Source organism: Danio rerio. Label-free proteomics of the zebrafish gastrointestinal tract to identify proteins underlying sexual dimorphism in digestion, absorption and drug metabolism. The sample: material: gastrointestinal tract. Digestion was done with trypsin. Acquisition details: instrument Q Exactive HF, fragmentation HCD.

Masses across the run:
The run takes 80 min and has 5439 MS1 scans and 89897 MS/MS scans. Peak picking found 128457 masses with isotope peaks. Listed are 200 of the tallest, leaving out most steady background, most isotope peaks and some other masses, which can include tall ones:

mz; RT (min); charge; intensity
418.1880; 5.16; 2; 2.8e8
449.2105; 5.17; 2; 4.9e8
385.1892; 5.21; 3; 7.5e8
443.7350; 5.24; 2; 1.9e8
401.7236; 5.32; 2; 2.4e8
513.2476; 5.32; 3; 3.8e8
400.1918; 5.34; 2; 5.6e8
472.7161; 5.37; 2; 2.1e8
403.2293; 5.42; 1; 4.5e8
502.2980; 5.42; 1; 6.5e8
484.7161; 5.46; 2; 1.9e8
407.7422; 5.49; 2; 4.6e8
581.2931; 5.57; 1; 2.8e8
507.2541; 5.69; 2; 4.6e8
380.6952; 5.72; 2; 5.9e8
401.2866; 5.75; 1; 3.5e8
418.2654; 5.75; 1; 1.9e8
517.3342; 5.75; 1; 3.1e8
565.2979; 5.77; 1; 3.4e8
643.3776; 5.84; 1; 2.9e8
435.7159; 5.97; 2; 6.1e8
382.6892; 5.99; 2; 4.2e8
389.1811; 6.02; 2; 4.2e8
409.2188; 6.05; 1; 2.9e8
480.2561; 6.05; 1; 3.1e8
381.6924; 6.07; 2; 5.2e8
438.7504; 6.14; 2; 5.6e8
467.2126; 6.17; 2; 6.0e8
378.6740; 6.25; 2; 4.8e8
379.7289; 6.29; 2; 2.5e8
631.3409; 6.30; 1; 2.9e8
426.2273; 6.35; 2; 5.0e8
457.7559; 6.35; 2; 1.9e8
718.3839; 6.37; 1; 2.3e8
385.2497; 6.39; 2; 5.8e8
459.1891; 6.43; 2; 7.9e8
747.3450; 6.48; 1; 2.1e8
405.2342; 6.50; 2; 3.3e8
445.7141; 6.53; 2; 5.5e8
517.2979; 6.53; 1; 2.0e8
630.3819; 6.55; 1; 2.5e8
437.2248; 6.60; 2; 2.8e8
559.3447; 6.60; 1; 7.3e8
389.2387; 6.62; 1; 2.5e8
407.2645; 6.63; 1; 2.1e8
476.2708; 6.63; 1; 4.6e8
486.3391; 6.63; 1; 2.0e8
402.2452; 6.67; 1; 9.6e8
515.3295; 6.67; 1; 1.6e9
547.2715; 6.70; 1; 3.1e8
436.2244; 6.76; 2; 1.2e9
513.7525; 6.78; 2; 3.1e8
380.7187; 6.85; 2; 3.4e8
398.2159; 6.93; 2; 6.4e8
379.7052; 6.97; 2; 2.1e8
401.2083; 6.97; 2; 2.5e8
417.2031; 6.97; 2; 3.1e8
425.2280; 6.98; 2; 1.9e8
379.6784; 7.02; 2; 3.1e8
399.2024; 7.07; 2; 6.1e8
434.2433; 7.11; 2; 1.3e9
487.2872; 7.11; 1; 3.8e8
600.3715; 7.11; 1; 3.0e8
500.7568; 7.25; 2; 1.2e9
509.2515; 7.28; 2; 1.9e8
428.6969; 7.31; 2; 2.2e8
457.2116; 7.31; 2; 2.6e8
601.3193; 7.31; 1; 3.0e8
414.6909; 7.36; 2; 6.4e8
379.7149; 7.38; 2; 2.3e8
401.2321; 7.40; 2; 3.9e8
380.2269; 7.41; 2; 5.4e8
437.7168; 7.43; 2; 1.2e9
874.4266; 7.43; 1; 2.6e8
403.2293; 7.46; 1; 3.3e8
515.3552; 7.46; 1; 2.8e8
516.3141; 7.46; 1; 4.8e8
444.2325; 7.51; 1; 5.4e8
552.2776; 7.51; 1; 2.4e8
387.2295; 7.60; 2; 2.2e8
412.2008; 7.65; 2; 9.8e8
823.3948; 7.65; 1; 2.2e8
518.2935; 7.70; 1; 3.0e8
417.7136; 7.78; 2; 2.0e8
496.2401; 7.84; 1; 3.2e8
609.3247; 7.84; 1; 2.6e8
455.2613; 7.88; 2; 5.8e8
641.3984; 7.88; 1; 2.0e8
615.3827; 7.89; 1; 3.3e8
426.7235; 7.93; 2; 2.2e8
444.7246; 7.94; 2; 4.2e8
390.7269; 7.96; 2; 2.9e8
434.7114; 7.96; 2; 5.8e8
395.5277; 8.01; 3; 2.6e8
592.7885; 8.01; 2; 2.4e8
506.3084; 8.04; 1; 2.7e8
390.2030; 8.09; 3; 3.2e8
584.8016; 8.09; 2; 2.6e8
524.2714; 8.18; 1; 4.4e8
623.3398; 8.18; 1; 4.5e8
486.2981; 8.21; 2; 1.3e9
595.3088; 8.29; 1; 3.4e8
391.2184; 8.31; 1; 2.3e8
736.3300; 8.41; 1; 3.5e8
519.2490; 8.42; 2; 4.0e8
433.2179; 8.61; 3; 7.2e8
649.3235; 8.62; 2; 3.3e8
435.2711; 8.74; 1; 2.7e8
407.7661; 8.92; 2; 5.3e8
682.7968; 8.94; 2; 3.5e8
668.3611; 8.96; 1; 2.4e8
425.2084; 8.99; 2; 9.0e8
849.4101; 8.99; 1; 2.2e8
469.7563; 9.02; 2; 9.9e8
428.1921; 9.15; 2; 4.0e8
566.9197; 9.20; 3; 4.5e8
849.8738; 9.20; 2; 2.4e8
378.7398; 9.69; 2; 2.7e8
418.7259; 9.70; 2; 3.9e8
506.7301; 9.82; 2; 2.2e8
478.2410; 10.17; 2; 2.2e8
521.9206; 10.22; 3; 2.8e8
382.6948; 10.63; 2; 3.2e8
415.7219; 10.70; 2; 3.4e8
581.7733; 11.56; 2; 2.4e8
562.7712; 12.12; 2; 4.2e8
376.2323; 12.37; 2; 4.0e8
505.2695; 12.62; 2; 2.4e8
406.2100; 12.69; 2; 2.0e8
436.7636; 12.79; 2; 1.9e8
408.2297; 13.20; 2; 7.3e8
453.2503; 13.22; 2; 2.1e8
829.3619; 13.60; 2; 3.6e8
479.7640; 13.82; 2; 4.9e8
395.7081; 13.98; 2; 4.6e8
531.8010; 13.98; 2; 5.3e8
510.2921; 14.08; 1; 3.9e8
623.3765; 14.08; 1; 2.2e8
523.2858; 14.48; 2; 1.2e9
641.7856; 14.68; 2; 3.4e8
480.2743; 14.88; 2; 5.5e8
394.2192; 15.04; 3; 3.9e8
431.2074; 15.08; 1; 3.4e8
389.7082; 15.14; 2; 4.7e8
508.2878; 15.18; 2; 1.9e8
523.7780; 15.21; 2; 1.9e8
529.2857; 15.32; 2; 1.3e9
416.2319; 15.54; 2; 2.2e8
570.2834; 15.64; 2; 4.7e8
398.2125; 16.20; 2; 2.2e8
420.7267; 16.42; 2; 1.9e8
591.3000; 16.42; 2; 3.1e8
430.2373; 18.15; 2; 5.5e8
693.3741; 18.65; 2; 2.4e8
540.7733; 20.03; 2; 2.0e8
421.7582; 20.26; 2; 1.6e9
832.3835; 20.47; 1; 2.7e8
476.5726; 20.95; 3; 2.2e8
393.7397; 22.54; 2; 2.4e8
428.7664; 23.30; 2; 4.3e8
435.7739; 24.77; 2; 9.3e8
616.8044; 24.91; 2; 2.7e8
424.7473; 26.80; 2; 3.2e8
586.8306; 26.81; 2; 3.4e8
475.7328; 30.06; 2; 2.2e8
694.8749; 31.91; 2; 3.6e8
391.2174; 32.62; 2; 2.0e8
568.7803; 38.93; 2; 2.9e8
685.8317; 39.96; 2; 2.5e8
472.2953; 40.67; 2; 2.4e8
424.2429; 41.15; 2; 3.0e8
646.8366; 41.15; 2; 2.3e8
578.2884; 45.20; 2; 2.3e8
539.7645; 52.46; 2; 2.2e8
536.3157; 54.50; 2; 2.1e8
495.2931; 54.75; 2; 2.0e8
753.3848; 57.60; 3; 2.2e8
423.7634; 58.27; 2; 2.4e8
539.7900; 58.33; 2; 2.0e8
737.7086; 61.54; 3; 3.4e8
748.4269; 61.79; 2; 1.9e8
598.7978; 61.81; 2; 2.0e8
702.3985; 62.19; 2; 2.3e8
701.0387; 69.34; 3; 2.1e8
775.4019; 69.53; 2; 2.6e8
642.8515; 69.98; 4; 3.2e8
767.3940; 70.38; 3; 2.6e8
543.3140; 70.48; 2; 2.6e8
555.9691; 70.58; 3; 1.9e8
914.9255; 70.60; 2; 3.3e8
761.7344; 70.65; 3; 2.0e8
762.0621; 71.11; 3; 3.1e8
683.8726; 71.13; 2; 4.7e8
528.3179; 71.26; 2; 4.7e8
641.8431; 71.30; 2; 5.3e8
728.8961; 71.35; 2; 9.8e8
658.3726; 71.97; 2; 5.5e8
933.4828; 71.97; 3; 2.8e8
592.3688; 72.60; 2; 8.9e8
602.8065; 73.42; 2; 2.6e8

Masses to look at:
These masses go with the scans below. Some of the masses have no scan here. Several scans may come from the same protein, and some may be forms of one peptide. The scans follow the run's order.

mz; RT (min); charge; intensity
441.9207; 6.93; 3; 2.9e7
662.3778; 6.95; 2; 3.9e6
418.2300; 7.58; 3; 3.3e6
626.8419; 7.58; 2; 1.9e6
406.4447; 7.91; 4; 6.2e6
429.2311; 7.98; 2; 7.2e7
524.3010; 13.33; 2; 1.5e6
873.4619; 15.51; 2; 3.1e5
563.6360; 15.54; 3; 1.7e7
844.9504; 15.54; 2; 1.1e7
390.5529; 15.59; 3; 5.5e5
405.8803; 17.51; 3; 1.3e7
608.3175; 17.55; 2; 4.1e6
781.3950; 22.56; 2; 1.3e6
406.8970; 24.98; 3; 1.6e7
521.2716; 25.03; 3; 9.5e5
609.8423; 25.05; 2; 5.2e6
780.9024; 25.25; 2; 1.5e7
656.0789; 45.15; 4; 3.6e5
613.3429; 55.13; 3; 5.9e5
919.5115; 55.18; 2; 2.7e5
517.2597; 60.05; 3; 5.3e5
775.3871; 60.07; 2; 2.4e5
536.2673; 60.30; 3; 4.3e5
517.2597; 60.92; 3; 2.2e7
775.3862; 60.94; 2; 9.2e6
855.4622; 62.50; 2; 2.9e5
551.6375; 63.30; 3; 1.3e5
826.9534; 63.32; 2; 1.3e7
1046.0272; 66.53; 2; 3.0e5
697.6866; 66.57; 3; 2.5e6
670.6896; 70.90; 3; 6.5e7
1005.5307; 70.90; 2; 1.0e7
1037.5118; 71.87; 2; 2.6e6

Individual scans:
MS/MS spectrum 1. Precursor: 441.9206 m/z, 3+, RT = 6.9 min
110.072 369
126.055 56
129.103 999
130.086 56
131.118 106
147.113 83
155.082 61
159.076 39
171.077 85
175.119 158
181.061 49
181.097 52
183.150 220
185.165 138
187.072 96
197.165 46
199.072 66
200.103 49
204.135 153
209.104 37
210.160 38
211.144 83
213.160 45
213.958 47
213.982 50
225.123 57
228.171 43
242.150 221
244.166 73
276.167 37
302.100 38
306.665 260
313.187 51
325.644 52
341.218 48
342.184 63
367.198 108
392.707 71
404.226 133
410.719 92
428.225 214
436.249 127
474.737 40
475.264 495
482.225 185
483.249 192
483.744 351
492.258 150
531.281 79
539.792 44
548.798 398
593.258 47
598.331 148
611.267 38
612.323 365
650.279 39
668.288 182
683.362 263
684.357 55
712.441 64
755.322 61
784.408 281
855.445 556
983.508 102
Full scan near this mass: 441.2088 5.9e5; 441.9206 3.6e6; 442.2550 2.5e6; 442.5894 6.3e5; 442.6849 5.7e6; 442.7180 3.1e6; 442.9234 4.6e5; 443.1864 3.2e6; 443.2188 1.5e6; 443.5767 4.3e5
Fragment ions: 110.072: immonium H, 175.119: y1, 185.165: internal VL-28, 200.103: internal QA, 209.104: internal AH, 210.160: b2-18, 211.144: b2-17, 213.160: internal VL, 228.171: b2, 242.150: internal LQ, 276.167: y2, 306.665: y5^2, 313.187: internal LQA, 341.218: internal VLQ, 342.184: y6^2, 392.707: y7^2, 404.226: y3, 428.225: y8^2, 436.249: precursor-17^3, 475.264: y4, 483.249: y9-18^2, 483.744: y9-17^2, 492.258: y9^2, 539.792: y10-18^2, 548.798: y10^2, 598.331: y11^2, 612.323: y5, 683.362: y6, 712.441: b7, 784.408: y7, 855.445: y8, 983.508: y9
Proposed peptide: KVLQATAHAQTR [0.99]
Another precursor seems to contribute: ESGEDYGK, charge 2, m/z 442.68; its peaks: 147.113: y1, 204.135: y2, 367.198: y3, 482.225: y4, 611.267: y5, 668.288: y6, 755.322: y7

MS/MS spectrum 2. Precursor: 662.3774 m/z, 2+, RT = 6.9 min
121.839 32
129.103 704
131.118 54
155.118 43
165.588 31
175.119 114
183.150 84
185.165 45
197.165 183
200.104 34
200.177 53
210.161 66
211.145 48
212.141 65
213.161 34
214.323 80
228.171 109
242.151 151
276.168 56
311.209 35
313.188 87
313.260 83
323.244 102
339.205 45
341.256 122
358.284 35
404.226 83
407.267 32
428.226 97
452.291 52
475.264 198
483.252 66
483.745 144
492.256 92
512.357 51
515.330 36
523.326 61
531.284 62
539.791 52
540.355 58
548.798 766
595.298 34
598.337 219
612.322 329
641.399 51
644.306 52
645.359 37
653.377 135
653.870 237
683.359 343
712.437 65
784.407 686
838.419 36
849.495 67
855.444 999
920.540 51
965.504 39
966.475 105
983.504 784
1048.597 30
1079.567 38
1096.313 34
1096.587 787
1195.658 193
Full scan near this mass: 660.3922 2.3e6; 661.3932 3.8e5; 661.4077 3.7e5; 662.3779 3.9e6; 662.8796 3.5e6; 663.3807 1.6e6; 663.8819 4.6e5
Same neutral mass as scan 1, at another charge and at about the same time. The peaks in common include scan 1's y6, y7, y8, y8^2, y9, y9^2, y10^2 and y11^2.
Fragment ions: 175.119: y1, 185.165: internal VL-28, 200.104: internal QA, 200.177: a2, 210.161: b2-18, 211.145: b2-17, 213.161: internal VL, 228.171: b2, 242.151: internal LQ, 276.168: y2, 313.188: internal LQA, 313.260: a3, 323.244: b3-18, 341.256: b3, 404.226: y3, 428.226: y8^2, 452.291: b4-17, 475.264: y4, 483.252: y9-18^2, 483.745: y9-17^2, 492.256: y9^2, 512.357: a5, 523.326: b5-17, 539.791: y10-18^2, 540.355: b5, 548.798: y10^2, 595.298: y5-17, 598.337: y11^2, 612.322: y5, 641.399: b6, 653.377: precursor-18^2, 653.870: precursor-17^2, 683.359: y6, 712.437: b7, 784.407: y7, 838.419: y8-17, 849.495: b8, 855.444: y8, 920.540: b9, 966.475: y9-17, 983.504: y9, 1048.597: b10, 1079.567: y10-17, 1096.587: y10, 1195.658: y11
Proposed peptide: KVLQATAHAQTR [0.99]

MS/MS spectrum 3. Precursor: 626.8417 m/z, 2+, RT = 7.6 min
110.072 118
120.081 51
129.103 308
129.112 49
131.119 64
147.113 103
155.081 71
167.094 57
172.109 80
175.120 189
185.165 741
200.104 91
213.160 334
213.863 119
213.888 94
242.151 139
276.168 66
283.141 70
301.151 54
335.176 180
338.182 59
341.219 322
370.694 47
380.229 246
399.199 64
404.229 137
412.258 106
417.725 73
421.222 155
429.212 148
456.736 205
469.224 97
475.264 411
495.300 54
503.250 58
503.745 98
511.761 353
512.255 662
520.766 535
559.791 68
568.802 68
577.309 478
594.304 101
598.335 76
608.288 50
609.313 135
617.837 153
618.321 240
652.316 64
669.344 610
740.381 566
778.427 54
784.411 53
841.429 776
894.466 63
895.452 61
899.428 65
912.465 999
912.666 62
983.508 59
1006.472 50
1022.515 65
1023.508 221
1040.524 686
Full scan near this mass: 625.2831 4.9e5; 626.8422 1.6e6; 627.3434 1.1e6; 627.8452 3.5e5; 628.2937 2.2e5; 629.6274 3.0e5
Compared with scan 1, this peptide measures about 71.07 Da lighter. Shared peaks include that scan's y1, y2, y3 and y4.
Fragment ions: 110.072: immonium H, 129.112: immonium R, 172.109: internal QA-28, 175.120: y1, 185.165: a2, 200.104: internal QA, 213.160: b2, 242.151: internal LQ, 276.168: y2, 283.141: internal QAT-18, 301.151: internal QAT, 335.176: y5^2, 341.219: b3, 370.694: y6^2, 404.229: y3, 412.258: b4, 421.222: y7^2, 456.736: y8^2, 475.264: y4, 511.761: y9-18^2, 512.255: y9-17^2, 520.766: y9^2, 577.309: y10^2, 617.837: precursor-18^2, 652.316: y5-17, 669.344: y5, 740.381: y6, 778.427: b7, 841.429: y7, 912.465: y8, 1022.515: y9-18, 1023.508: y9-17, 1040.524: y9
Proposed peptide: VLQATAH(+57.02)AQTR [0.90]

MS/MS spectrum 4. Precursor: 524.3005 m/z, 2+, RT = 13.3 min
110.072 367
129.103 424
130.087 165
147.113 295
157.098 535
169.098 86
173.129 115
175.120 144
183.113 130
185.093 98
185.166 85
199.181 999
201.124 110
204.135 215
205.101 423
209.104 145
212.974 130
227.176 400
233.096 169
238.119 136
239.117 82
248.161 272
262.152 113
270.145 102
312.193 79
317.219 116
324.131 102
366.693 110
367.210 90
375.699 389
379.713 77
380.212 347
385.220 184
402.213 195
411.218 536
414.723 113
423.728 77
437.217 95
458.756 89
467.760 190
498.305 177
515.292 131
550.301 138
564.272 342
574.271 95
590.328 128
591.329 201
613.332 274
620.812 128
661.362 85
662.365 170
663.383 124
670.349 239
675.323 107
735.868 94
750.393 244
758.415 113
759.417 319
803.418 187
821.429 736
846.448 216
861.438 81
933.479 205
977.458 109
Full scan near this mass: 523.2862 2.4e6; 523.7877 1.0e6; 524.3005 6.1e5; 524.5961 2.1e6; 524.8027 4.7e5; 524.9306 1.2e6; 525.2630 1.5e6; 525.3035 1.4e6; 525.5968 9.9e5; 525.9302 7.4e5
Fragment ions: 110.072: immonium H, 129.103: y1-18, 130.087: y1-17, 147.113: y1, 199.181: a2, 209.104: internal AH, 227.176: b2, 239.117: internal HT, 248.161: y2, 324.131: internal AHD, 366.693: y6-18^2, 367.210: y3-18, 375.699: y6^2, 385.220: y3, 402.213: y7-18^2, 411.218: y7^2, 437.217: internal IAHD, 458.756: y8-18^2, 467.760: y8^2, 498.305: y4, 515.292: precursor-18^2, 550.301: b5, 613.332: y5, 663.383: b6, 750.393: y6, 803.418: y7-18, 821.429: y7
Proposed peptide: LIAHDIHTK [0.99]

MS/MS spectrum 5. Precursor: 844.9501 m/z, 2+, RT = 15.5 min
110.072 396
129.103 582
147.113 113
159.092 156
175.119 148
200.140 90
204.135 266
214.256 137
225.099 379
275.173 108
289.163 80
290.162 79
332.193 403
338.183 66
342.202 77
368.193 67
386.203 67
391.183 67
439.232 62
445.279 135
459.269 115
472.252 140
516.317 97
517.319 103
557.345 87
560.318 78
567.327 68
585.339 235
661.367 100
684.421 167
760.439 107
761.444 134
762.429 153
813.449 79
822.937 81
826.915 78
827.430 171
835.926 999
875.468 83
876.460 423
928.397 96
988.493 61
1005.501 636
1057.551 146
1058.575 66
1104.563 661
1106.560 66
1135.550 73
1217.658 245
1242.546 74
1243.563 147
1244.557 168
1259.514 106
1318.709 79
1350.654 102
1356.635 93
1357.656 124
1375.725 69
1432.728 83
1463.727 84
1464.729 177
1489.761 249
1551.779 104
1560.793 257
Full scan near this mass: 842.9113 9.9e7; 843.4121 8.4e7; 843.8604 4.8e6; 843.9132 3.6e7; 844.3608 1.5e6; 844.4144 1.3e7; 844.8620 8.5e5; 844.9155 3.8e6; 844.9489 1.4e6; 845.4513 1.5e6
Fragment ions: 175.119: y1, 200.140: b2, 289.163: y2, 342.202: internal IVE, 386.203: internal TGIN, 459.269: y4, 472.252: b6, 557.345: a7, 560.318: y5, 567.327: b7-18, 585.339: b7, 661.367: y6, 813.449: b9, 876.460: y8, 1005.501: y9, 1104.563: y10, 1217.658: y11, 1318.709: y12, 1375.725: y13, 1432.728: y14, 1489.761: y15, 1560.793: y16
Proposed peptide: KAGGGTIVENTTTGINR [0.99]

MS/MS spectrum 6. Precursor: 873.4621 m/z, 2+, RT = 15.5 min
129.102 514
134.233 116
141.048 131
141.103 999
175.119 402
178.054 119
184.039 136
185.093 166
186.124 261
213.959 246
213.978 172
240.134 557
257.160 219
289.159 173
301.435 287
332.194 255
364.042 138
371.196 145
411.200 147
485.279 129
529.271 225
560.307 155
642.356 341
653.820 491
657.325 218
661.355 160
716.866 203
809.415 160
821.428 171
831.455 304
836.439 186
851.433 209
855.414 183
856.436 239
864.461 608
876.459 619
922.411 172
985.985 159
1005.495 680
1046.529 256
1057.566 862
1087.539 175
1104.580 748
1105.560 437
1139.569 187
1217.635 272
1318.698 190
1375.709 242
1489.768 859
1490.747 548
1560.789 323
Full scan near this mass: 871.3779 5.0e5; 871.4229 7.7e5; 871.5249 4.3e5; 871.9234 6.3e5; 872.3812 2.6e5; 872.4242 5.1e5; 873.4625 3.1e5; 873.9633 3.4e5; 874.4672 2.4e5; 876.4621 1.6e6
Compared with scan 5, the neutral mass is about 57.02 Da heavier. Recurring here: that scan's y8, y9, y10, y11, y12, y13, y15 and y16. Shifted by that mass: scan 5's b2 to 257.160, b6 to 529.271, b7 to 642.356.
Fragment ions: 175.119: y1, 186.124: b1, 240.134: b2-17, 257.160: b2, 289.159: y2, 411.200: b5-17, 529.271: b6, 560.307: y5, 642.356: b7, 661.355: y6, 716.866: y14^2, 864.461: precursor-18^2, 876.459: y8, 1005.495: y9, 1087.539: y10-17, 1104.580: y10, 1217.635: y11, 1318.698: y12, 1375.709: y13, 1489.768: y15, 1560.789: y16
Proposed peptide: (+57.02)-KAGGGTIVENTTTGINR [0.75] / K(+57.02)AGGGTIVENTTTGINR [0.10]
Same sequence; the site is what is uncertain.

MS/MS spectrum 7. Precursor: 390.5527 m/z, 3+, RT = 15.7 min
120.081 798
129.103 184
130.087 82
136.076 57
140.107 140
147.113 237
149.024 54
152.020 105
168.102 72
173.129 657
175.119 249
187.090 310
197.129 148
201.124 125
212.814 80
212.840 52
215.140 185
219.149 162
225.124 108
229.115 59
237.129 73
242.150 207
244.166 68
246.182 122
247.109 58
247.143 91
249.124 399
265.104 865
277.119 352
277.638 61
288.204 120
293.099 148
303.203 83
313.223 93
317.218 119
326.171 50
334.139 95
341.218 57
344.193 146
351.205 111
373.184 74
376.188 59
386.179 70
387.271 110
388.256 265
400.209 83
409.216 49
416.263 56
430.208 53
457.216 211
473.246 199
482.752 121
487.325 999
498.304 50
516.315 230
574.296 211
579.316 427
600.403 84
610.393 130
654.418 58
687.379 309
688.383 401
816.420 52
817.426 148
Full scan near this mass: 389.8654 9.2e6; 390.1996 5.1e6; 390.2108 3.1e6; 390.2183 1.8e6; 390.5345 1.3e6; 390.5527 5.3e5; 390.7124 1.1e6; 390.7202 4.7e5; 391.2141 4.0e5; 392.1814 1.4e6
Fragment ions: 175.119: y1, 229.115: b4^2, 277.638: b5^2, 288.204: y2, 386.179: b3, 387.271: y3, 457.216: b4, 498.304: y4-18, 516.315: y4
Proposed peptide: DNRAPVEVIR as its M+1 isotope [0.90]

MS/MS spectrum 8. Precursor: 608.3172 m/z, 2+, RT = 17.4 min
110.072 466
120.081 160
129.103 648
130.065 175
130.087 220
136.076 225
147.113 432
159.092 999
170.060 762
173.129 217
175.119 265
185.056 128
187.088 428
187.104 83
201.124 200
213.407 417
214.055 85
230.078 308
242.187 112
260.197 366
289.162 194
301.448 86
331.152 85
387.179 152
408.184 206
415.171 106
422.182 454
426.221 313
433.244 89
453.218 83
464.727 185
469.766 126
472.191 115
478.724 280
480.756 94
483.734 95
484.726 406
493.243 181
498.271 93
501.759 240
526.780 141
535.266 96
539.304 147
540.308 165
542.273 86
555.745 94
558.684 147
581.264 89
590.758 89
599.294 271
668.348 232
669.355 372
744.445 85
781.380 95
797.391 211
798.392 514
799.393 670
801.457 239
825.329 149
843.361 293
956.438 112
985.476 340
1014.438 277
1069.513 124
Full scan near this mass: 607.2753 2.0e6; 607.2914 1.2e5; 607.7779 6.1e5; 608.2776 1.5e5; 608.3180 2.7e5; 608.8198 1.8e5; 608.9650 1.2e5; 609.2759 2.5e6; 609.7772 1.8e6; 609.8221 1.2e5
Fragment ions: 110.072: immonium H, 120.081: immonium F, 129.103: y1-18, 130.087: y1-17, 136.076: immonium Y, 147.113: y1, 242.187: y2-18, 260.197: y2, 387.179: a4, 415.171: b4, 422.182: b8^2, 469.766: y8^2, 472.191: b5, 478.724: b9^2, 498.271: y9^2, 526.780: y10^2, 535.266: b10^2, 744.445: y6, 801.457: y7, 825.329: b8-18, 843.361: b8, 956.438: b9, 1069.513: b10
Proposed peptide: YGGHGFSHILK [0.99]
Another precursor seems to contribute: DNWEELHNR, charge 2, m/z 606.77; its peaks: 175.119: y1, 230.078: b2, 289.162: y2, 426.221: y3, 539.304: y4, 668.348: y5, 797.391: y6

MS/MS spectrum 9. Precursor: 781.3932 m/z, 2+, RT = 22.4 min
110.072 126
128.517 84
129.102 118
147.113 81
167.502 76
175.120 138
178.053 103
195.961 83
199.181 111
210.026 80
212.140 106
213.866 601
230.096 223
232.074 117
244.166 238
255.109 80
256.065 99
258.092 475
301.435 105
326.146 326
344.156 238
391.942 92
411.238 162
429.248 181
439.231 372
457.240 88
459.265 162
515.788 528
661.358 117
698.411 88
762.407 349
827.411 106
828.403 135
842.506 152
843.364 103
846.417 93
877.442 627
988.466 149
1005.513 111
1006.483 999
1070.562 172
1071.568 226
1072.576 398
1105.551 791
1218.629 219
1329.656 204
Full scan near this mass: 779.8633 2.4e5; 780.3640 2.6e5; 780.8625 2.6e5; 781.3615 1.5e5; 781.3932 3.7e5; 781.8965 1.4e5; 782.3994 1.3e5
Compared with scan 5, this peptide measures about 127.11 Da lighter. Recurring here: scan 5's y1, y4 and y6.
Fragment ions: 175.120: y1, 326.146: b5-18, 344.156: b5, 429.248: a6, 439.231: b6-18, 457.240: b6, 459.265: y4, 661.358: y6, 762.407: y7, 877.442: y8, 988.466: y9-18, 1006.483: y9, 1105.551: y10, 1218.629: y11
Proposed peptide: AGGGTIVEN(+0.98)TTTGINR [0.99]

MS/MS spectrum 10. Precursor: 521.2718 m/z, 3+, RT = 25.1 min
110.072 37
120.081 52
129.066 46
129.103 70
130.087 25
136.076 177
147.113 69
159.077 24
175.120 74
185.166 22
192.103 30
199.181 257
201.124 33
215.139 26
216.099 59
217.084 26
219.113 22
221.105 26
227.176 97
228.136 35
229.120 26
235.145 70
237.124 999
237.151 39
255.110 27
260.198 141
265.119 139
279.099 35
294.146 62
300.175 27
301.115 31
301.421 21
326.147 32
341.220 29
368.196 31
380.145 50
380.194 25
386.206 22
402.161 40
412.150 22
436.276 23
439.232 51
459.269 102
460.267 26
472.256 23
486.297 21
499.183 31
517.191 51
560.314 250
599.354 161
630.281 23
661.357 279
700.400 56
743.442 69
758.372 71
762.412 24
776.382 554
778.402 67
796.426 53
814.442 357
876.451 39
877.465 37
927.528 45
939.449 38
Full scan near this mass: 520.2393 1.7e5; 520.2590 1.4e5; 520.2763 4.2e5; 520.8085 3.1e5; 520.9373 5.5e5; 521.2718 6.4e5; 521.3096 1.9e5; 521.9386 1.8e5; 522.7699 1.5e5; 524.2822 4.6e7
Fragment ions: 129.066: b2, 175.120: y1, 326.147: b5-18, 439.232: b6-18, 459.269: y4, 560.314: y5, 661.357: y6, 762.412: y7, 876.451: y8
Proposed peptide: AGGGTIVENTTTGINR as its M+1 isotope [0.90]

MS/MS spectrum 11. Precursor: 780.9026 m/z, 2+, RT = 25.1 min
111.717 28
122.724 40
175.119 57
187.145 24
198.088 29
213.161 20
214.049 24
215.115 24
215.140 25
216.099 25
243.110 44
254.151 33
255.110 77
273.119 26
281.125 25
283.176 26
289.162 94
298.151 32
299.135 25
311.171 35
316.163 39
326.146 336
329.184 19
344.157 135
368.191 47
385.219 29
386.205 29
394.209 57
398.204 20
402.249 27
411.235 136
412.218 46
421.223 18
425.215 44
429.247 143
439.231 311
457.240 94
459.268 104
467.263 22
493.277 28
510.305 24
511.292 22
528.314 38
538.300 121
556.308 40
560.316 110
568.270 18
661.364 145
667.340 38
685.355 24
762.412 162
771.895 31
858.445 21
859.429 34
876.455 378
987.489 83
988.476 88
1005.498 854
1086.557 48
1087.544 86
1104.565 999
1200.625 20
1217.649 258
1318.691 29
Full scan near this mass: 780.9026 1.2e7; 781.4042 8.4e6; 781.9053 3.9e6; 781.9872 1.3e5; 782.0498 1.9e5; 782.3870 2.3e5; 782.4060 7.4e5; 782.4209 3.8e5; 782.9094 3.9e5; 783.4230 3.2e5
Compared with scan 9, the neutral mass is about 0.98 Da lighter. Shared peaks include that scan's b5, b6, y1, y4, y6 and y7. Shifted by that mass: that scan's y8 to 876.455, y9 to 1005.498, y10 to 1104.565, y11 to 1217.649.
Fragment ions: 175.119: y1, 187.145: internal TI-28, 198.088: internal NT-18, 213.161: internal IV, 215.115: a4, 215.140: internal TI, 216.099: internal NT, 243.110: b4, 273.119: internal GGGT, 289.162: y2, 316.163: a5, 326.146: b5-18, 329.184: internal GGTI, 344.157: b5, 385.219: y3-17, 386.205: internal TGIN, 402.249: y3, 429.247: a6, 439.231: b6-18, 457.240: b6, 459.268: y4, 528.314: a7, 538.300: b7-18, 556.308: b7, 560.316: y5, 661.364: y6, 667.340: b8-18, 685.355: b8, 762.412: y7, 771.895: precursor-18^2, 858.445: y8-18, 859.429: y8-17, 876.455: y8, 987.489: y9-18, 988.476: y9-17, 1005.498: y9, 1086.557: y10-18, 1087.544: y10-17, 1104.565: y10, 1200.625: y11-17, 1217.649: y11, 1318.691: y12
Proposed peptide: AGGGTIVENTTTGINR [0.99]

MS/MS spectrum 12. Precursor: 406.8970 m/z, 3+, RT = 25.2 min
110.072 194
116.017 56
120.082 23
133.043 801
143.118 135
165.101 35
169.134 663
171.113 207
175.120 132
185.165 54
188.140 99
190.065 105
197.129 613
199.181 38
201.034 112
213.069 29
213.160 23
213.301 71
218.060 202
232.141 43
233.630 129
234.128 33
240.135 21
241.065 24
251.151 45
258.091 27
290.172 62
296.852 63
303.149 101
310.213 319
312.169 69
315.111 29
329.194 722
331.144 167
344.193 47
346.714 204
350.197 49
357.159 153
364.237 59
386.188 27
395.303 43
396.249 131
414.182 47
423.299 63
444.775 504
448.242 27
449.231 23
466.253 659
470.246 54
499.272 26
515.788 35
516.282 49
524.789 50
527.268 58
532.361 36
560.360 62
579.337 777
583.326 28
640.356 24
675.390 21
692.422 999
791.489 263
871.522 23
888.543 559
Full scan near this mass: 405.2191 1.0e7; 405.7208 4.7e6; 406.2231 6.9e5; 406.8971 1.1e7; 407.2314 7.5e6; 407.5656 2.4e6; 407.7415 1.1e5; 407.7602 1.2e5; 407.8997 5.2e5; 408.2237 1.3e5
Fragment ions: 110.072: immonium H, 133.043: immonium C(cam), 143.118: a2, 165.101: y3^2, 169.134: internal PV-28, 171.113: b2, 175.120: y1, 185.165: internal VI-28, 190.065: internal GC(+57.02)-28, 197.129: internal PV, 213.160: internal VI, 218.060: internal GC(+57.02), 232.141: y2, 233.630: y4^2, 251.151: internal IH, 258.091: internal C(+57.02)P, 290.172: y5^2, 296.852: y8^3, 303.149: a3, 310.213: internal PVI, 312.169: y3-17, 315.111: internal GC(+57.02)P, 329.194: y3, 331.144: b3, 346.714: y6^2, 350.197: y9^3, 357.159: internal C(+57.02)PV, 364.237: internal IIH, 396.249: y7^2, 414.182: internal GC(+57.02)PV, 423.299: internal PVII, 444.775: y8^2, 448.242: y4-18, 449.231: y4-17, 466.253: y4, 470.246: internal C(+57.02)PVI, 499.272: a5, 516.282: y9-17^2, 524.789: y9^2, 527.268: b5, 560.360: internal PVIIH, 579.337: y5, 640.356: b6, 675.390: y6-17, 692.422: y6, 791.489: y7, 871.522: y8-17, 888.543: y8
Proposed peptide: LGC(+57.02)PVIIHPGR [0.99]

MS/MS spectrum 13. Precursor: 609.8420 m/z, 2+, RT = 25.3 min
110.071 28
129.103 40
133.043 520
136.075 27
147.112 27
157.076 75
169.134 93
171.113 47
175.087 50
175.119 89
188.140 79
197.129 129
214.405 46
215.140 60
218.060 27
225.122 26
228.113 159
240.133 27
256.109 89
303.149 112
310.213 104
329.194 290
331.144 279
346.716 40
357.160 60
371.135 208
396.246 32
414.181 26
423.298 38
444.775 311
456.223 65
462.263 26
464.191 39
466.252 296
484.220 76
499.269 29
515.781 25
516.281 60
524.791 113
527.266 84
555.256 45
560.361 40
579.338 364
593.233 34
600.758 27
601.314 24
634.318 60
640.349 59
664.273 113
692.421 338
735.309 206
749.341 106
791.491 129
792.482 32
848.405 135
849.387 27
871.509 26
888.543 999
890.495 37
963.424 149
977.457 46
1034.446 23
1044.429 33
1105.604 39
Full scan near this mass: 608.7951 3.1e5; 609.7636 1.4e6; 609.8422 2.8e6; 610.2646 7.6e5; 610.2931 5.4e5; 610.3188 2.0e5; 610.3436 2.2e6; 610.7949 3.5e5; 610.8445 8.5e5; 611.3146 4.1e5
The same neutral mass as scan 12, in a different charge state and at about the same time. Shared peaks include scan 12's y5, y6, y6^2, y7, y7^2, y8, y8^2 and y9^2.
Fragment ions: 110.071: immonium H, 133.043: immonium C(cam), 169.134: internal PV-28, 171.113: b2, 175.119: y1, 197.129: internal PV, 218.060: internal GC(+57.02), 303.149: a3, 310.213: internal PVI, 329.194: y3, 331.144: b3, 346.716: y6^2, 357.160: internal C(+57.02)PV, 396.246: y7^2, 414.181: internal GC(+57.02)PV, 423.298: internal PVII, 444.775: y8^2, 466.252: y4, 499.269: a5, 516.281: y9-17^2, 524.791: y9^2, 527.266: b5, 560.361: internal PVIIH, 579.338: y5, 640.349: b6, 692.421: y6, 791.491: y7, 871.509: y8-17, 888.543: y8, 890.495: b8, 1105.604: y10
Proposed peptide: LGC(+57.02)PVIIHPGR [0.99]

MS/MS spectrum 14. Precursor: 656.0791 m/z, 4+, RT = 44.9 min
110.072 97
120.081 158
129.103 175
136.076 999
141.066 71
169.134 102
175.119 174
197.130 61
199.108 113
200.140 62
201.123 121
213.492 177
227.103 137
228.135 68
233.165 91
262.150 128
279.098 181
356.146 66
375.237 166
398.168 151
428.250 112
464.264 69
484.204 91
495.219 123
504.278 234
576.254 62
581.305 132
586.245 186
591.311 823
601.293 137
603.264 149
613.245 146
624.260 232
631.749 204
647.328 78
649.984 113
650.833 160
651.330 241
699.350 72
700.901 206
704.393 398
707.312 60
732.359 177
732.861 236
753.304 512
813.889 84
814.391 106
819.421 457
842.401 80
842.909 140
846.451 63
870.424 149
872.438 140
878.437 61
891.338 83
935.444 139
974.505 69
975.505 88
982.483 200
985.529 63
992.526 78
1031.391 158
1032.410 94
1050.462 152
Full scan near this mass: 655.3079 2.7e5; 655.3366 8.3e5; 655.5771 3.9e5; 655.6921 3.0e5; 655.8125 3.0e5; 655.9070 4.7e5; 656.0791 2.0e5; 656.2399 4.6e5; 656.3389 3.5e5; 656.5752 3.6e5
Fragment ions: 110.072: immonium H, 129.103: y1-18, 136.076: immonium Y, 601.293: y10^2, 650.833: y11^2, 651.330: y11^2 13C, 732.359: y12^2, 732.861: y12^2 13C, 813.889: y13^2, 814.391: y13^2 13C, 842.401: y14^2, 842.909: y14^2 13C, 846.451: b9-18, 974.505: b11-18, 975.505: b11-18 13C, 992.526: b11
Proposed peptide: ETGVHVIAGAGYYVDVTHSEETRK as its M+3 isotope [0.90]

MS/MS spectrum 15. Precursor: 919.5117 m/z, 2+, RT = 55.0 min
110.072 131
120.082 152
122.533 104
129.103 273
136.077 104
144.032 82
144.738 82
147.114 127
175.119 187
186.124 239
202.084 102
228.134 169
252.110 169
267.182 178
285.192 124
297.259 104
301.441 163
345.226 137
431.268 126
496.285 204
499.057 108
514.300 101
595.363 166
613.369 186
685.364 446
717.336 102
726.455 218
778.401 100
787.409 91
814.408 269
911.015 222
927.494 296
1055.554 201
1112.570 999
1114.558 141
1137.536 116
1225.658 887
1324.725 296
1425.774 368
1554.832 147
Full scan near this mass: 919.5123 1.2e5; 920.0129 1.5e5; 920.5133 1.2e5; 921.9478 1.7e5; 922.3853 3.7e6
Fragment ions: 175.119: y1, 186.124: b2, 228.134: internal VQ, 267.182: b3-18, 285.192: b3, 345.226: y3, 496.285: b5-18, 514.300: b5, 595.363: b6-18, 613.369: b6, 685.364: y6, 726.455: b7, 814.408: y7, 927.494: y8, 1055.554: y9, 1112.570: y10, 1225.658: y11, 1324.725: y12, 1425.774: y13
Proposed peptide: GKVQTVLGQIEPDQLGR [0.99]

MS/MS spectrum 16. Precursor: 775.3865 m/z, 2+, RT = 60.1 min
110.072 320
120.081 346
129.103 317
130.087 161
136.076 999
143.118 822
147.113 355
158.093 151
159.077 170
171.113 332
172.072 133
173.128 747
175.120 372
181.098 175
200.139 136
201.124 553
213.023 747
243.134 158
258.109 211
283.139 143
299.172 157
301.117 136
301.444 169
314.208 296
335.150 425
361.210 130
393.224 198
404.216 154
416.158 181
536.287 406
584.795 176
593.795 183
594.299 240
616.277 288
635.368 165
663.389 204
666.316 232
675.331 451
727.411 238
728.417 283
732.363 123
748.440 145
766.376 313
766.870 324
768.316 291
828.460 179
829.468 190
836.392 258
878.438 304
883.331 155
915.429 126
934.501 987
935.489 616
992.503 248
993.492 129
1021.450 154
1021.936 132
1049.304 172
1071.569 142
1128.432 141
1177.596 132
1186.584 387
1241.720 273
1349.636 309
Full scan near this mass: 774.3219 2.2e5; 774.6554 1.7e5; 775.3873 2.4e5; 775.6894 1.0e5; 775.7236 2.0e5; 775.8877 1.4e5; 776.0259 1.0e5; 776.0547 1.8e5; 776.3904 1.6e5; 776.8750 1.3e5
Fragment ions: 110.072: immonium H, 120.081: immonium F, 136.076: immonium Y, 158.093: y1-17, 173.128: a2, 175.120: y1, 201.124: b2, 243.134: internal EL, 393.224: y3, 416.158: internal YDH, 536.287: y9^2, 584.795: y10-18^2, 593.795: y10^2, 594.299: y10^2 13C, 616.277: b5, 666.316: y11-18^2, 675.331: y11^2, 748.440: y6, 766.376: precursor-18^2, 766.870: precursor-17^2, 915.429: b8, 934.501: y8, 1071.569: y9, 1186.584: y10, 1349.636: y11
Proposed peptide: SIYDHGELLEFAR [0.99]

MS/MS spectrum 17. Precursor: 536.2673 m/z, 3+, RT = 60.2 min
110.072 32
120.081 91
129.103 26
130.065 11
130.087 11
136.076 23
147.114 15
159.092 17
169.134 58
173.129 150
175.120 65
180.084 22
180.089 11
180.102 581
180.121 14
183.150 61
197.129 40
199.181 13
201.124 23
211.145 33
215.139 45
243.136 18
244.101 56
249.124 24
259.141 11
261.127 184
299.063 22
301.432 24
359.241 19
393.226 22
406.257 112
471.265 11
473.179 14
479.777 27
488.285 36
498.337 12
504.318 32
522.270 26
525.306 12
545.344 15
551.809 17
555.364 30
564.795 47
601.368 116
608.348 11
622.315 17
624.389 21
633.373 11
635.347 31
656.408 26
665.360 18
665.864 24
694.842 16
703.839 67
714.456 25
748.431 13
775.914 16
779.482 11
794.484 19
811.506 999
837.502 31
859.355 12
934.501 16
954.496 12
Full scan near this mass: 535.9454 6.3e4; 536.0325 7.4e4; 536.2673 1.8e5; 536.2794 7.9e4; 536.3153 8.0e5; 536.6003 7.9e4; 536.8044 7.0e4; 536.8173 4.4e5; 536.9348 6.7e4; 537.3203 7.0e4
Relative to scan 16, the neutral mass is about 57.02 Da heavier. The peaks in common include scan 16's b2, y1, y3, y6 and y8. Shifted by that mass, divided by the ion's charge: scan 16's y9^2 to 564.795, y10^2 to 622.315, y11^2 to 703.839.
Fragment ions: 110.072: immonium H, 120.081: immonium F, 136.076: immonium Y, 173.129: a2, 175.120: y1, 201.124: b2, 393.226: y3, 522.270: y4, 564.795: y9^2, 622.315: y10^2, 635.347: y5, 694.842: y11-18^2, 703.839: y11^2, 748.431: y6, 859.355: b7, 934.501: y8
Proposed peptide: SIYDH(+57.02)GELLEFAR [0.60] / SIYDHGE(+57.02)LLEFAR [0.15] / something unlisted [0.25]
Same sequence; the site is what is uncertain.

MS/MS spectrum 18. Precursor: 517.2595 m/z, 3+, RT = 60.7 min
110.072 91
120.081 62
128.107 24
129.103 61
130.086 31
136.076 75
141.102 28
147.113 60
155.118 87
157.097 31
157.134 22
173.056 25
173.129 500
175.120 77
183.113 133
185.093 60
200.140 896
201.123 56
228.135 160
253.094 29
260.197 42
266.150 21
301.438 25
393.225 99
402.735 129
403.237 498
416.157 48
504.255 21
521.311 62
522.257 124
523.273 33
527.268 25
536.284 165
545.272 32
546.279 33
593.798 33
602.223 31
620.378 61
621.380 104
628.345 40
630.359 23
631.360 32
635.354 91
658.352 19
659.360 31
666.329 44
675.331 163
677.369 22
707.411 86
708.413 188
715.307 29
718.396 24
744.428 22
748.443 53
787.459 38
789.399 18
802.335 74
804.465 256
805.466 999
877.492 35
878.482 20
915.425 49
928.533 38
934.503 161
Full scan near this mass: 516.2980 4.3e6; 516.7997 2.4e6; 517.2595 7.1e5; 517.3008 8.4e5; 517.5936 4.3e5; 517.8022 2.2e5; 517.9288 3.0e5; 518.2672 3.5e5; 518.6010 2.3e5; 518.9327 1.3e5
Same neutral mass as scan 16, in a different charge state. The peaks in common include scan 16's b8, y1, y3, y6, y8, y9^2, y10^2 and y11^2.
Fragment ions: 110.072: immonium H, 120.081: immonium F, 136.076: immonium Y, 173.129: a2, 175.120: y1, 183.113: b2-18, 201.123: b2, 393.225: y3, 416.157: internal YDH, 504.255: y4-18, 536.284: y9^2, 593.798: y10^2, 635.354: y5, 666.329: y11-18^2, 675.331: y11^2, 748.443: y6, 802.335: b7, 915.425: b8, 934.503: y8
Proposed peptide: SIYDHGELLEFAR [0.99]
Another precursor seems to contribute: NLPSVGGFLK, charge 2, m/z 516.30; its peaks: 147.113: y1, 228.135: b2, 260.197: y2, 521.311: y5, 620.378: y6, 707.411: y7, 804.465: y8

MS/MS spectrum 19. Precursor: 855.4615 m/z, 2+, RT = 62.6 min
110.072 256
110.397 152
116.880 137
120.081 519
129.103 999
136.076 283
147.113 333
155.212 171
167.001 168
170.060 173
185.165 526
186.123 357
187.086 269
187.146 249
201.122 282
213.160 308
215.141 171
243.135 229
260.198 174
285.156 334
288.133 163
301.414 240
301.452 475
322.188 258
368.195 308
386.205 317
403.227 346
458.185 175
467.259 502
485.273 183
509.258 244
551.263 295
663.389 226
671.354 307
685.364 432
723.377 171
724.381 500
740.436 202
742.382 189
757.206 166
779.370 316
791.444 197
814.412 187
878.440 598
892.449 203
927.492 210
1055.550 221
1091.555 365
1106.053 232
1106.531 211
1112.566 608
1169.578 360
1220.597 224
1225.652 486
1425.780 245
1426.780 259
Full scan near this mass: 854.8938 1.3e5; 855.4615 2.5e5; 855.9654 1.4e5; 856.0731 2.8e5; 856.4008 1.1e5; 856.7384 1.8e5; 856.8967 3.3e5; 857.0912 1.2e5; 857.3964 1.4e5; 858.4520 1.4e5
Compared with scan 15, this peptide measures about 128.10 Da lighter. Shared peaks include that scan's y6, y7, y8, y9, y10, y11 and y13. Shifted by that mass: that scan's b5 to 386.205 (b3 here), b6 to 485.273 (b4 here).
Fragment ions: 129.103: a1, 285.156: b2, 368.195: b3-18, 386.205: b3, 467.259: b4-18, 485.273: b4, 685.364: y6, 814.412: y7, 927.492: y8, 1055.550: y9, 1112.566: y10, 1225.652: y11, 1425.780: y13, 1426.780: y13 13C
Proposed peptide: (+57.02)-VQTVLGQIEPDQLGR [0.70] / something unlisted [0.30]

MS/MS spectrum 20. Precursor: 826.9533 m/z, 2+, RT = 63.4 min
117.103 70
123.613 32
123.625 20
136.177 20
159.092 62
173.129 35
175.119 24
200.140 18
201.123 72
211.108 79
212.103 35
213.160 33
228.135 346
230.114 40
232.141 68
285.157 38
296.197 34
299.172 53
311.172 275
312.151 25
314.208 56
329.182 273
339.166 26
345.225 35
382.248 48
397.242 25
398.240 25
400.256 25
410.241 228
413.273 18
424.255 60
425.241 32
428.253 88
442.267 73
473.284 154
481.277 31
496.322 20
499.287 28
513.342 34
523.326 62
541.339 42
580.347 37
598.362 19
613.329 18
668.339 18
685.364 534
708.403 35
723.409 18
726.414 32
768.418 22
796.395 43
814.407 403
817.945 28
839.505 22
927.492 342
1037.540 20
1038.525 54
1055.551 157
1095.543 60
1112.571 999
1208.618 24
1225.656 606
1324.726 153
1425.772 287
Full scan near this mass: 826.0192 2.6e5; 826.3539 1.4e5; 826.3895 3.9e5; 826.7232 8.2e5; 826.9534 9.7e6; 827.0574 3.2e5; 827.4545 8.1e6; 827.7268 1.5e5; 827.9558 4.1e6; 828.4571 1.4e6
Compared with scan 15, this peptide measures about 185.12 Da lighter. The peaks in common include that scan's y6, y7, y8, y9, y10, y11, y12 and y13. Shifted by that mass: scan 15's b5 to 329.182 (b3 here), b6 to 428.253 (b4 here), b7 to 541.339 (b5 here).
Fragment ions: 173.129: internal TV-28, 175.119: y1, 200.140: a2, 201.123: internal TV, 211.108: b2-17, 212.103: internal QT-18, 213.160: internal VL, 228.135: b2, 230.114: internal QT, 232.141: y2, 296.197: internal TVL-18, 299.172: internal LGQ, 311.172: b3-18, 314.208: internal TVL, 329.182: b3, 345.225: y3, 398.240: internal VLGQ, 400.256: a4, 410.241: b4-18, 428.253: b4, 442.267: internal QTVL, 473.284: y4, 513.342: a5, 523.326: b5-18, 541.339: b5, 580.347: b6-18, 598.362: b6, 613.329: y11^2, 668.339: y6-17, 685.364: y6, 708.403: b7-18, 726.414: b7, 768.418: y14-18^2, 796.395: y7-18, 814.407: y7, 817.945: precursor-18^2, 839.505: b8, 927.492: y8, 1037.540: y9-18, 1038.525: y9-17, 1055.551: y9, 1095.543: y10-17, 1112.571: y10, 1225.656: y11, 1324.726: y12, 1425.772: y13
Proposed peptide: VQTVLGQIEPDQLGR [0.99]

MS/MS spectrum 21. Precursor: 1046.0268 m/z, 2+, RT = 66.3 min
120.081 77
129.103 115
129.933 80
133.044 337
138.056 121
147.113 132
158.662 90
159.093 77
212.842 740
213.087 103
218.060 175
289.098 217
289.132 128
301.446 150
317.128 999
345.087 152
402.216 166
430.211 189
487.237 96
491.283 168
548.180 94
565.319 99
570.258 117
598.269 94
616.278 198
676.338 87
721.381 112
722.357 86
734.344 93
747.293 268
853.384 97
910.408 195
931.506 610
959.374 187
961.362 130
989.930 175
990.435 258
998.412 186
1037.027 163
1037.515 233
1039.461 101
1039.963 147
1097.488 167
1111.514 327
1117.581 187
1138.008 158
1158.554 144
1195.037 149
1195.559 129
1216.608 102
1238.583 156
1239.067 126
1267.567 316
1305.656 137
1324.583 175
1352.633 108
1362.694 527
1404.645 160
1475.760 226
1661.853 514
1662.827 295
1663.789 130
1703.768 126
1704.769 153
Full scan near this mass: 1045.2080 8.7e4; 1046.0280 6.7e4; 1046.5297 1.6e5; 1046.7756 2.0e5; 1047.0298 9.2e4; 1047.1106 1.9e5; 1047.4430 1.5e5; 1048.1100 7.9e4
Fragment ions: 129.103: y1-18, 133.044: a1, 147.113: y1, 159.093: immonium W, 218.060: b2, 289.132: a3, 317.128: b3, 402.216: a4, 430.211: b4, 487.237: b5, 491.283: y4, 598.269: b6-18, 616.278: b6, 721.381: y6, 931.506: y8, 1037.027: precursor-18^2, 1037.515: precursor-17^2, 1117.581: y9, 1305.656: y11, 1362.694: y12, 1475.760: y13, 1661.853: y15
Proposed peptide: C(+57.02)GVIGEIGTSWPITESEKK [0.99]

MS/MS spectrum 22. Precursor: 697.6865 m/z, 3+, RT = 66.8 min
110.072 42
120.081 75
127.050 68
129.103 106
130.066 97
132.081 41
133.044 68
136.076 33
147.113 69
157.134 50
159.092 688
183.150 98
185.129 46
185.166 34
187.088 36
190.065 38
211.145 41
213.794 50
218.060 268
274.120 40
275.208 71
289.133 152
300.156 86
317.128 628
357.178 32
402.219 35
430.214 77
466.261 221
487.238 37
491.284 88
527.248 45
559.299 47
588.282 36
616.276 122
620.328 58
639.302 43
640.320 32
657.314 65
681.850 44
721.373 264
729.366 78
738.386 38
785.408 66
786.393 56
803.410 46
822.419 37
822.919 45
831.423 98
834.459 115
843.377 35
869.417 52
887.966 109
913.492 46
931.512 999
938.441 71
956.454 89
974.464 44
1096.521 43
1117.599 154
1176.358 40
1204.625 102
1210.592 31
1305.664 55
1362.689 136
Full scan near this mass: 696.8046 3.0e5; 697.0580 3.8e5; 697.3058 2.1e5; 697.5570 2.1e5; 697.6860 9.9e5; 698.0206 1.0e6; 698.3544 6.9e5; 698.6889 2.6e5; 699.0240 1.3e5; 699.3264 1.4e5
The same neutral mass as scan 21, at another charge and at about the same time. Shared peaks include that scan's b6, y1, y4, y6, y8, y9, y11 and y12.
Fragment ions: 129.103: y1-18, 133.044: a1, 147.113: y1, 159.092: immonium W, 183.150: internal PI-28, 190.065: a2, 211.145: internal PI, 218.060: b2, 274.120: internal SW, 275.208: y2, 289.133: a3, 300.156: internal IGE, 317.128: b3, 357.178: internal GEIG, 402.219: a4, 430.214: b4, 466.261: y8^2, 487.238: b5, 491.284: y4, 559.299: y9^2, 588.282: a6, 616.276: b6, 620.328: y5, 657.314: internal PITESE, 681.850: y12^2, 721.373: y6, 729.366: b7, 738.386: y13^2, 822.419: y15-18^2, 822.919: y15-17^2, 831.423: y15^2, 834.459: y7, 869.417: b9-18, 887.966: y16^2, 913.492: y8-18, 931.512: y8, 956.454: b10-18, 974.464: b10, 1117.599: y9, 1204.625: y10, 1305.664: y11, 1362.689: y12
Proposed peptide: C(+57.02)GVIGEIGTSWPITESEKK [0.99]

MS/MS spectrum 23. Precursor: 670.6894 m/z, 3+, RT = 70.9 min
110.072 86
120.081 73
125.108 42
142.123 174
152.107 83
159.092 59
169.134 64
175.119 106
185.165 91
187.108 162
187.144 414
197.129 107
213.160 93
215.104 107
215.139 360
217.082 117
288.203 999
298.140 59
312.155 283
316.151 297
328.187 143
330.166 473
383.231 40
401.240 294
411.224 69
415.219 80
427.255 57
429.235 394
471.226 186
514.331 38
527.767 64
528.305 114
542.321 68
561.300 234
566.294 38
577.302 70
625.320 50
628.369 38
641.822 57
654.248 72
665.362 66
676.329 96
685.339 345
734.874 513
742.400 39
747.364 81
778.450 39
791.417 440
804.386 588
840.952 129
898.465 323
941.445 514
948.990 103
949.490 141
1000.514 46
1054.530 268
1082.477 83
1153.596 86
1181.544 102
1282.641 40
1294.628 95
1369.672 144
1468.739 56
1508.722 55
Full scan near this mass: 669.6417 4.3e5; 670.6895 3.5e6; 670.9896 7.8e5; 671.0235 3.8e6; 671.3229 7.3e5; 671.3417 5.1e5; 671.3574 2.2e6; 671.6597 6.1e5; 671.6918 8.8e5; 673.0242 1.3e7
Fragment ions: 110.072: immonium H, 175.119: y1, 185.165: internal VI-28, 187.108: internal VS, 187.144: a2, 197.129: b2-18, 213.160: internal VI, 215.104: internal DV, 215.139: b2, 217.082: internal TD, 288.203: y2, 298.140: internal TDV-18, 312.155: b3-18, 316.151: internal TDV, 328.187: internal DVI, 330.166: b3, 401.240: a4, 411.224: b4-18, 415.219: internal VSEV, 427.255: internal DVIV, 429.235: b4, 471.226: y9^2, 527.767: y10^2, 542.321: b5, 561.300: y5, 577.302: y11^2, 641.822: y12^2, 676.329: y6, 685.339: y13^2, 734.874: y14^2, 747.364: y7, 791.417: y15^2, 804.386: y8, 840.952: y16^2, 898.465: y17^2, 941.445: y9, 948.990: y18^2, 949.490: y18^2 13C, 1054.530: y10, 1153.596: y11, 1282.641: y12, 1369.672: y13, 1468.739: y14
Proposed peptide: LTDVIVSEVLHGADGTDIR [0.99]

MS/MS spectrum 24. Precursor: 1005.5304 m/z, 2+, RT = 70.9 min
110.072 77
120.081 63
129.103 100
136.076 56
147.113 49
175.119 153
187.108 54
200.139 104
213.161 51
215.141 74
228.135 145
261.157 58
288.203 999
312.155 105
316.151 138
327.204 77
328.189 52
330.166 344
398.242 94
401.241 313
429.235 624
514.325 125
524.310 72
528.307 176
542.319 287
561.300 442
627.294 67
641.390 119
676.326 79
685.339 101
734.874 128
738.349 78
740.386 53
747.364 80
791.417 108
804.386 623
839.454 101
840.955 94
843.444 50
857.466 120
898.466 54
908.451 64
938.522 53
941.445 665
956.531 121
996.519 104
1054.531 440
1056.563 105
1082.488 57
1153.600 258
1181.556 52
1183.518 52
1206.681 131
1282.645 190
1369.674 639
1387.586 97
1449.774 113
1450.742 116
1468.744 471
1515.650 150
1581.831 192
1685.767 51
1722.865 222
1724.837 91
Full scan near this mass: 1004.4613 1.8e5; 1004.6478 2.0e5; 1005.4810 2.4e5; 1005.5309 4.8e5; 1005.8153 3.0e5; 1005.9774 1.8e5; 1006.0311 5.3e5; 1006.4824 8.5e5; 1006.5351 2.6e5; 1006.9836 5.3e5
Same neutral mass as scan 23, at another charge and at about the same time. The peaks in common include scan 23's y12, y13, y13^2, y14, y14^2, y15^2, y16^2 and y17^2.
Fragment ions: 110.072: immonium H, 175.119: y1, 187.108: internal VS, 213.161: internal VI, 215.141: b2, 288.203: y2, 312.155: b3-18, 316.151: internal TDV, 328.189: internal DVI, 330.166: b3, 401.241: a4, 429.235: b4, 514.325: a5, 524.310: b5-18, 542.319: b5, 561.300: y5, 641.390: b6, 676.326: y6, 685.339: y13^2, 734.874: y14^2, 747.364: y7, 791.417: y15^2, 804.386: y8, 839.454: b8-18, 840.955: y16^2, 857.466: b8, 898.466: y17^2, 938.522: b9-18, 941.445: y9, 956.531: b9, 996.519: precursor-18^2, 1054.531: y10, 1153.600: y11, 1206.681: b11, 1282.645: y12, 1369.674: y13, 1449.774: b14, 1450.742: y14-18, 1468.744: y14, 1581.831: y15, 1722.865: b17
Proposed peptide: LTDVIVSEVLHGADGTDIR [0.99]

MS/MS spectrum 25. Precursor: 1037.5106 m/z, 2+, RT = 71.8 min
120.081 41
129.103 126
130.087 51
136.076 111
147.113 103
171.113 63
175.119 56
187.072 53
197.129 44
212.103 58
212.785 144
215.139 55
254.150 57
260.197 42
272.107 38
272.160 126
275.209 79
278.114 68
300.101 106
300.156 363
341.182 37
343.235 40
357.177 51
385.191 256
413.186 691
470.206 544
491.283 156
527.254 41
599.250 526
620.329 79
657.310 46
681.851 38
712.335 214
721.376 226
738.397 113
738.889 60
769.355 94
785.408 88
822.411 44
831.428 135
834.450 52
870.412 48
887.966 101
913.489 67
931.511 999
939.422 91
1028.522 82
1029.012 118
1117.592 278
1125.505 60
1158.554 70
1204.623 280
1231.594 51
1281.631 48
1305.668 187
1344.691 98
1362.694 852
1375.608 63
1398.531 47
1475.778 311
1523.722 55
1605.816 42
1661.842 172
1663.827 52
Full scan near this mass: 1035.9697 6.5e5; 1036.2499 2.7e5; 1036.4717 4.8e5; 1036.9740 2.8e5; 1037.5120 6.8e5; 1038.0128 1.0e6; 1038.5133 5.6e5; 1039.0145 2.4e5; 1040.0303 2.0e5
Relative to scan 22, this peptide measures about 17.03 Da lighter. Recurring here: scan 22's y9, y10, y11, y12, y12^2, y13^2, y15^2 and y16^2. Moved by the same mass: scan 22's b3 to 300.101, b4 to 413.186, b5 to 470.206, b6 to 599.250, b7 to 712.335.
Fragment ions: 129.103: y1-18, 130.087: y1-17, 147.113: y1, 171.113: internal IG, 187.072: internal GE, 197.129: internal IT-18, 215.139: internal IT, 254.150: internal IGT-18, 272.107: a3, 272.160: internal IGT, 275.209: y2, 300.101: b3, 300.156: internal IGE, 357.177: internal GEIG, 385.191: a4, 413.186: b4, 470.206: b5, 491.283: y4, 599.250: b6, 620.329: y5, 657.310: internal PITESE, 681.851: y12^2, 712.335: b7, 721.376: y6, 738.397: y13^2, 769.355: b8, 831.428: y15^2, 870.412: b9, 887.966: y16^2, 931.511: y8, 939.422: b10-18, 1117.592: y9, 1125.505: b11-18, 1204.623: y10, 1305.668: y11, 1344.691: y12-18, 1362.694: y12, 1475.778: y13, 1661.842: y15
Proposed peptide: C(+39.99)GVIGEIGTSWPITESEKK [0.70] / something unlisted [0.30]

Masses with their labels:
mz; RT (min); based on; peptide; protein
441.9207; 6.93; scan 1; KVLQATAHAQTR; pter
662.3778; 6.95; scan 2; KVLQATAHAQTR; pter
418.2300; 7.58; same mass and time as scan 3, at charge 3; VLQATAH(+57.02)AQTR; pter
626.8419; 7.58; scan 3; VLQATAH(+57.02)AQTR; pter
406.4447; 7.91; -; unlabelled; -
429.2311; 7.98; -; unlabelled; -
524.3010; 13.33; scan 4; LIAHDIHTK; pter
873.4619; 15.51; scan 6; (+57.02)-KAGGGTIVENTTTGINR (site uncertain); pter
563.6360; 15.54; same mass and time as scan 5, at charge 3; KAGGGTIVENTTTGINR; pter
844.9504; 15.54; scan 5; KAGGGTIVENTTTGINR; pter
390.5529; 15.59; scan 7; DNRAPVEVIR as its M+1 isotope; pter
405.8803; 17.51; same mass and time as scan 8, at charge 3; YGGHGFSHILK; pter
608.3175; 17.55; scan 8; YGGHGFSHILK; pter
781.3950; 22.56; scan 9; AGGGTIVEN(+0.98)TTTGINR; pter
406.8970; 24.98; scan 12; LGC(+57.02)PVIIHPGR; pter
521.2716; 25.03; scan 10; AGGGTIVENTTTGINR as its M+1 isotope; pter
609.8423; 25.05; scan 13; LGC(+57.02)PVIIHPGR; pter
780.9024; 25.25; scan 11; AGGGTIVENTTTGINR; pter
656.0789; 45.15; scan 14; ETGVHVIAGAGYYVDVTHSEETRK as its M+3 isotope; pter
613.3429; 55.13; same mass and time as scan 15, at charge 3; GKVQTVLGQIEPDQLGR; pter
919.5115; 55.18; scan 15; GKVQTVLGQIEPDQLGR; pter
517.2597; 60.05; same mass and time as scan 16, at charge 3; SIYDHGELLEFAR; pter
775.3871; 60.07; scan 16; SIYDHGELLEFAR; pter
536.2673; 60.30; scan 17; SIYDH(+57.02)GELLEFAR (uncertain); pter, if the peptide is right
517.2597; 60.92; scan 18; SIYDHGELLEFAR; pter
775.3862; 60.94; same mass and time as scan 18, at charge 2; SIYDHGELLEFAR; pter
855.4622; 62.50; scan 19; (+57.02)-VQTVLGQIEPDQLGR (uncertain); pter, if the peptide is right
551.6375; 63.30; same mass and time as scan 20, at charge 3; VQTVLGQIEPDQLGR; pter
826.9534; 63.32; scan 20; VQTVLGQIEPDQLGR; pter
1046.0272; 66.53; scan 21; C(+57.02)GVIGEIGTSWPITESEKK; pter
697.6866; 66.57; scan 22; C(+57.02)GVIGEIGTSWPITESEKK; pter
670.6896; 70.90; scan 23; LTDVIVSEVLHGADGTDIR; pter
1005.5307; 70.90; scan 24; LTDVIVSEVLHGADGTDIR; pter
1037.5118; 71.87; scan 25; C(+39.99)GVIGEIGTSWPITESEKK (uncertain); pter, if the peptide is right

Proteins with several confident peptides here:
- Scans 1, 2, 3, 4, 5, 6, 7, 8, 9, 10, 11, 12, 13, 14, 15, 16, 18, 20, 21, 22, 23 and 24: 14 peptides of N-acetyltaurine hydrolase (pter, Q0P3Z2). These scans cover residues 6-22, 89-105, 116-139, 145-214, 234-246, 294-302 and 308-318 of its 349 residues. Scans 17, 19 and 25 may belong here too.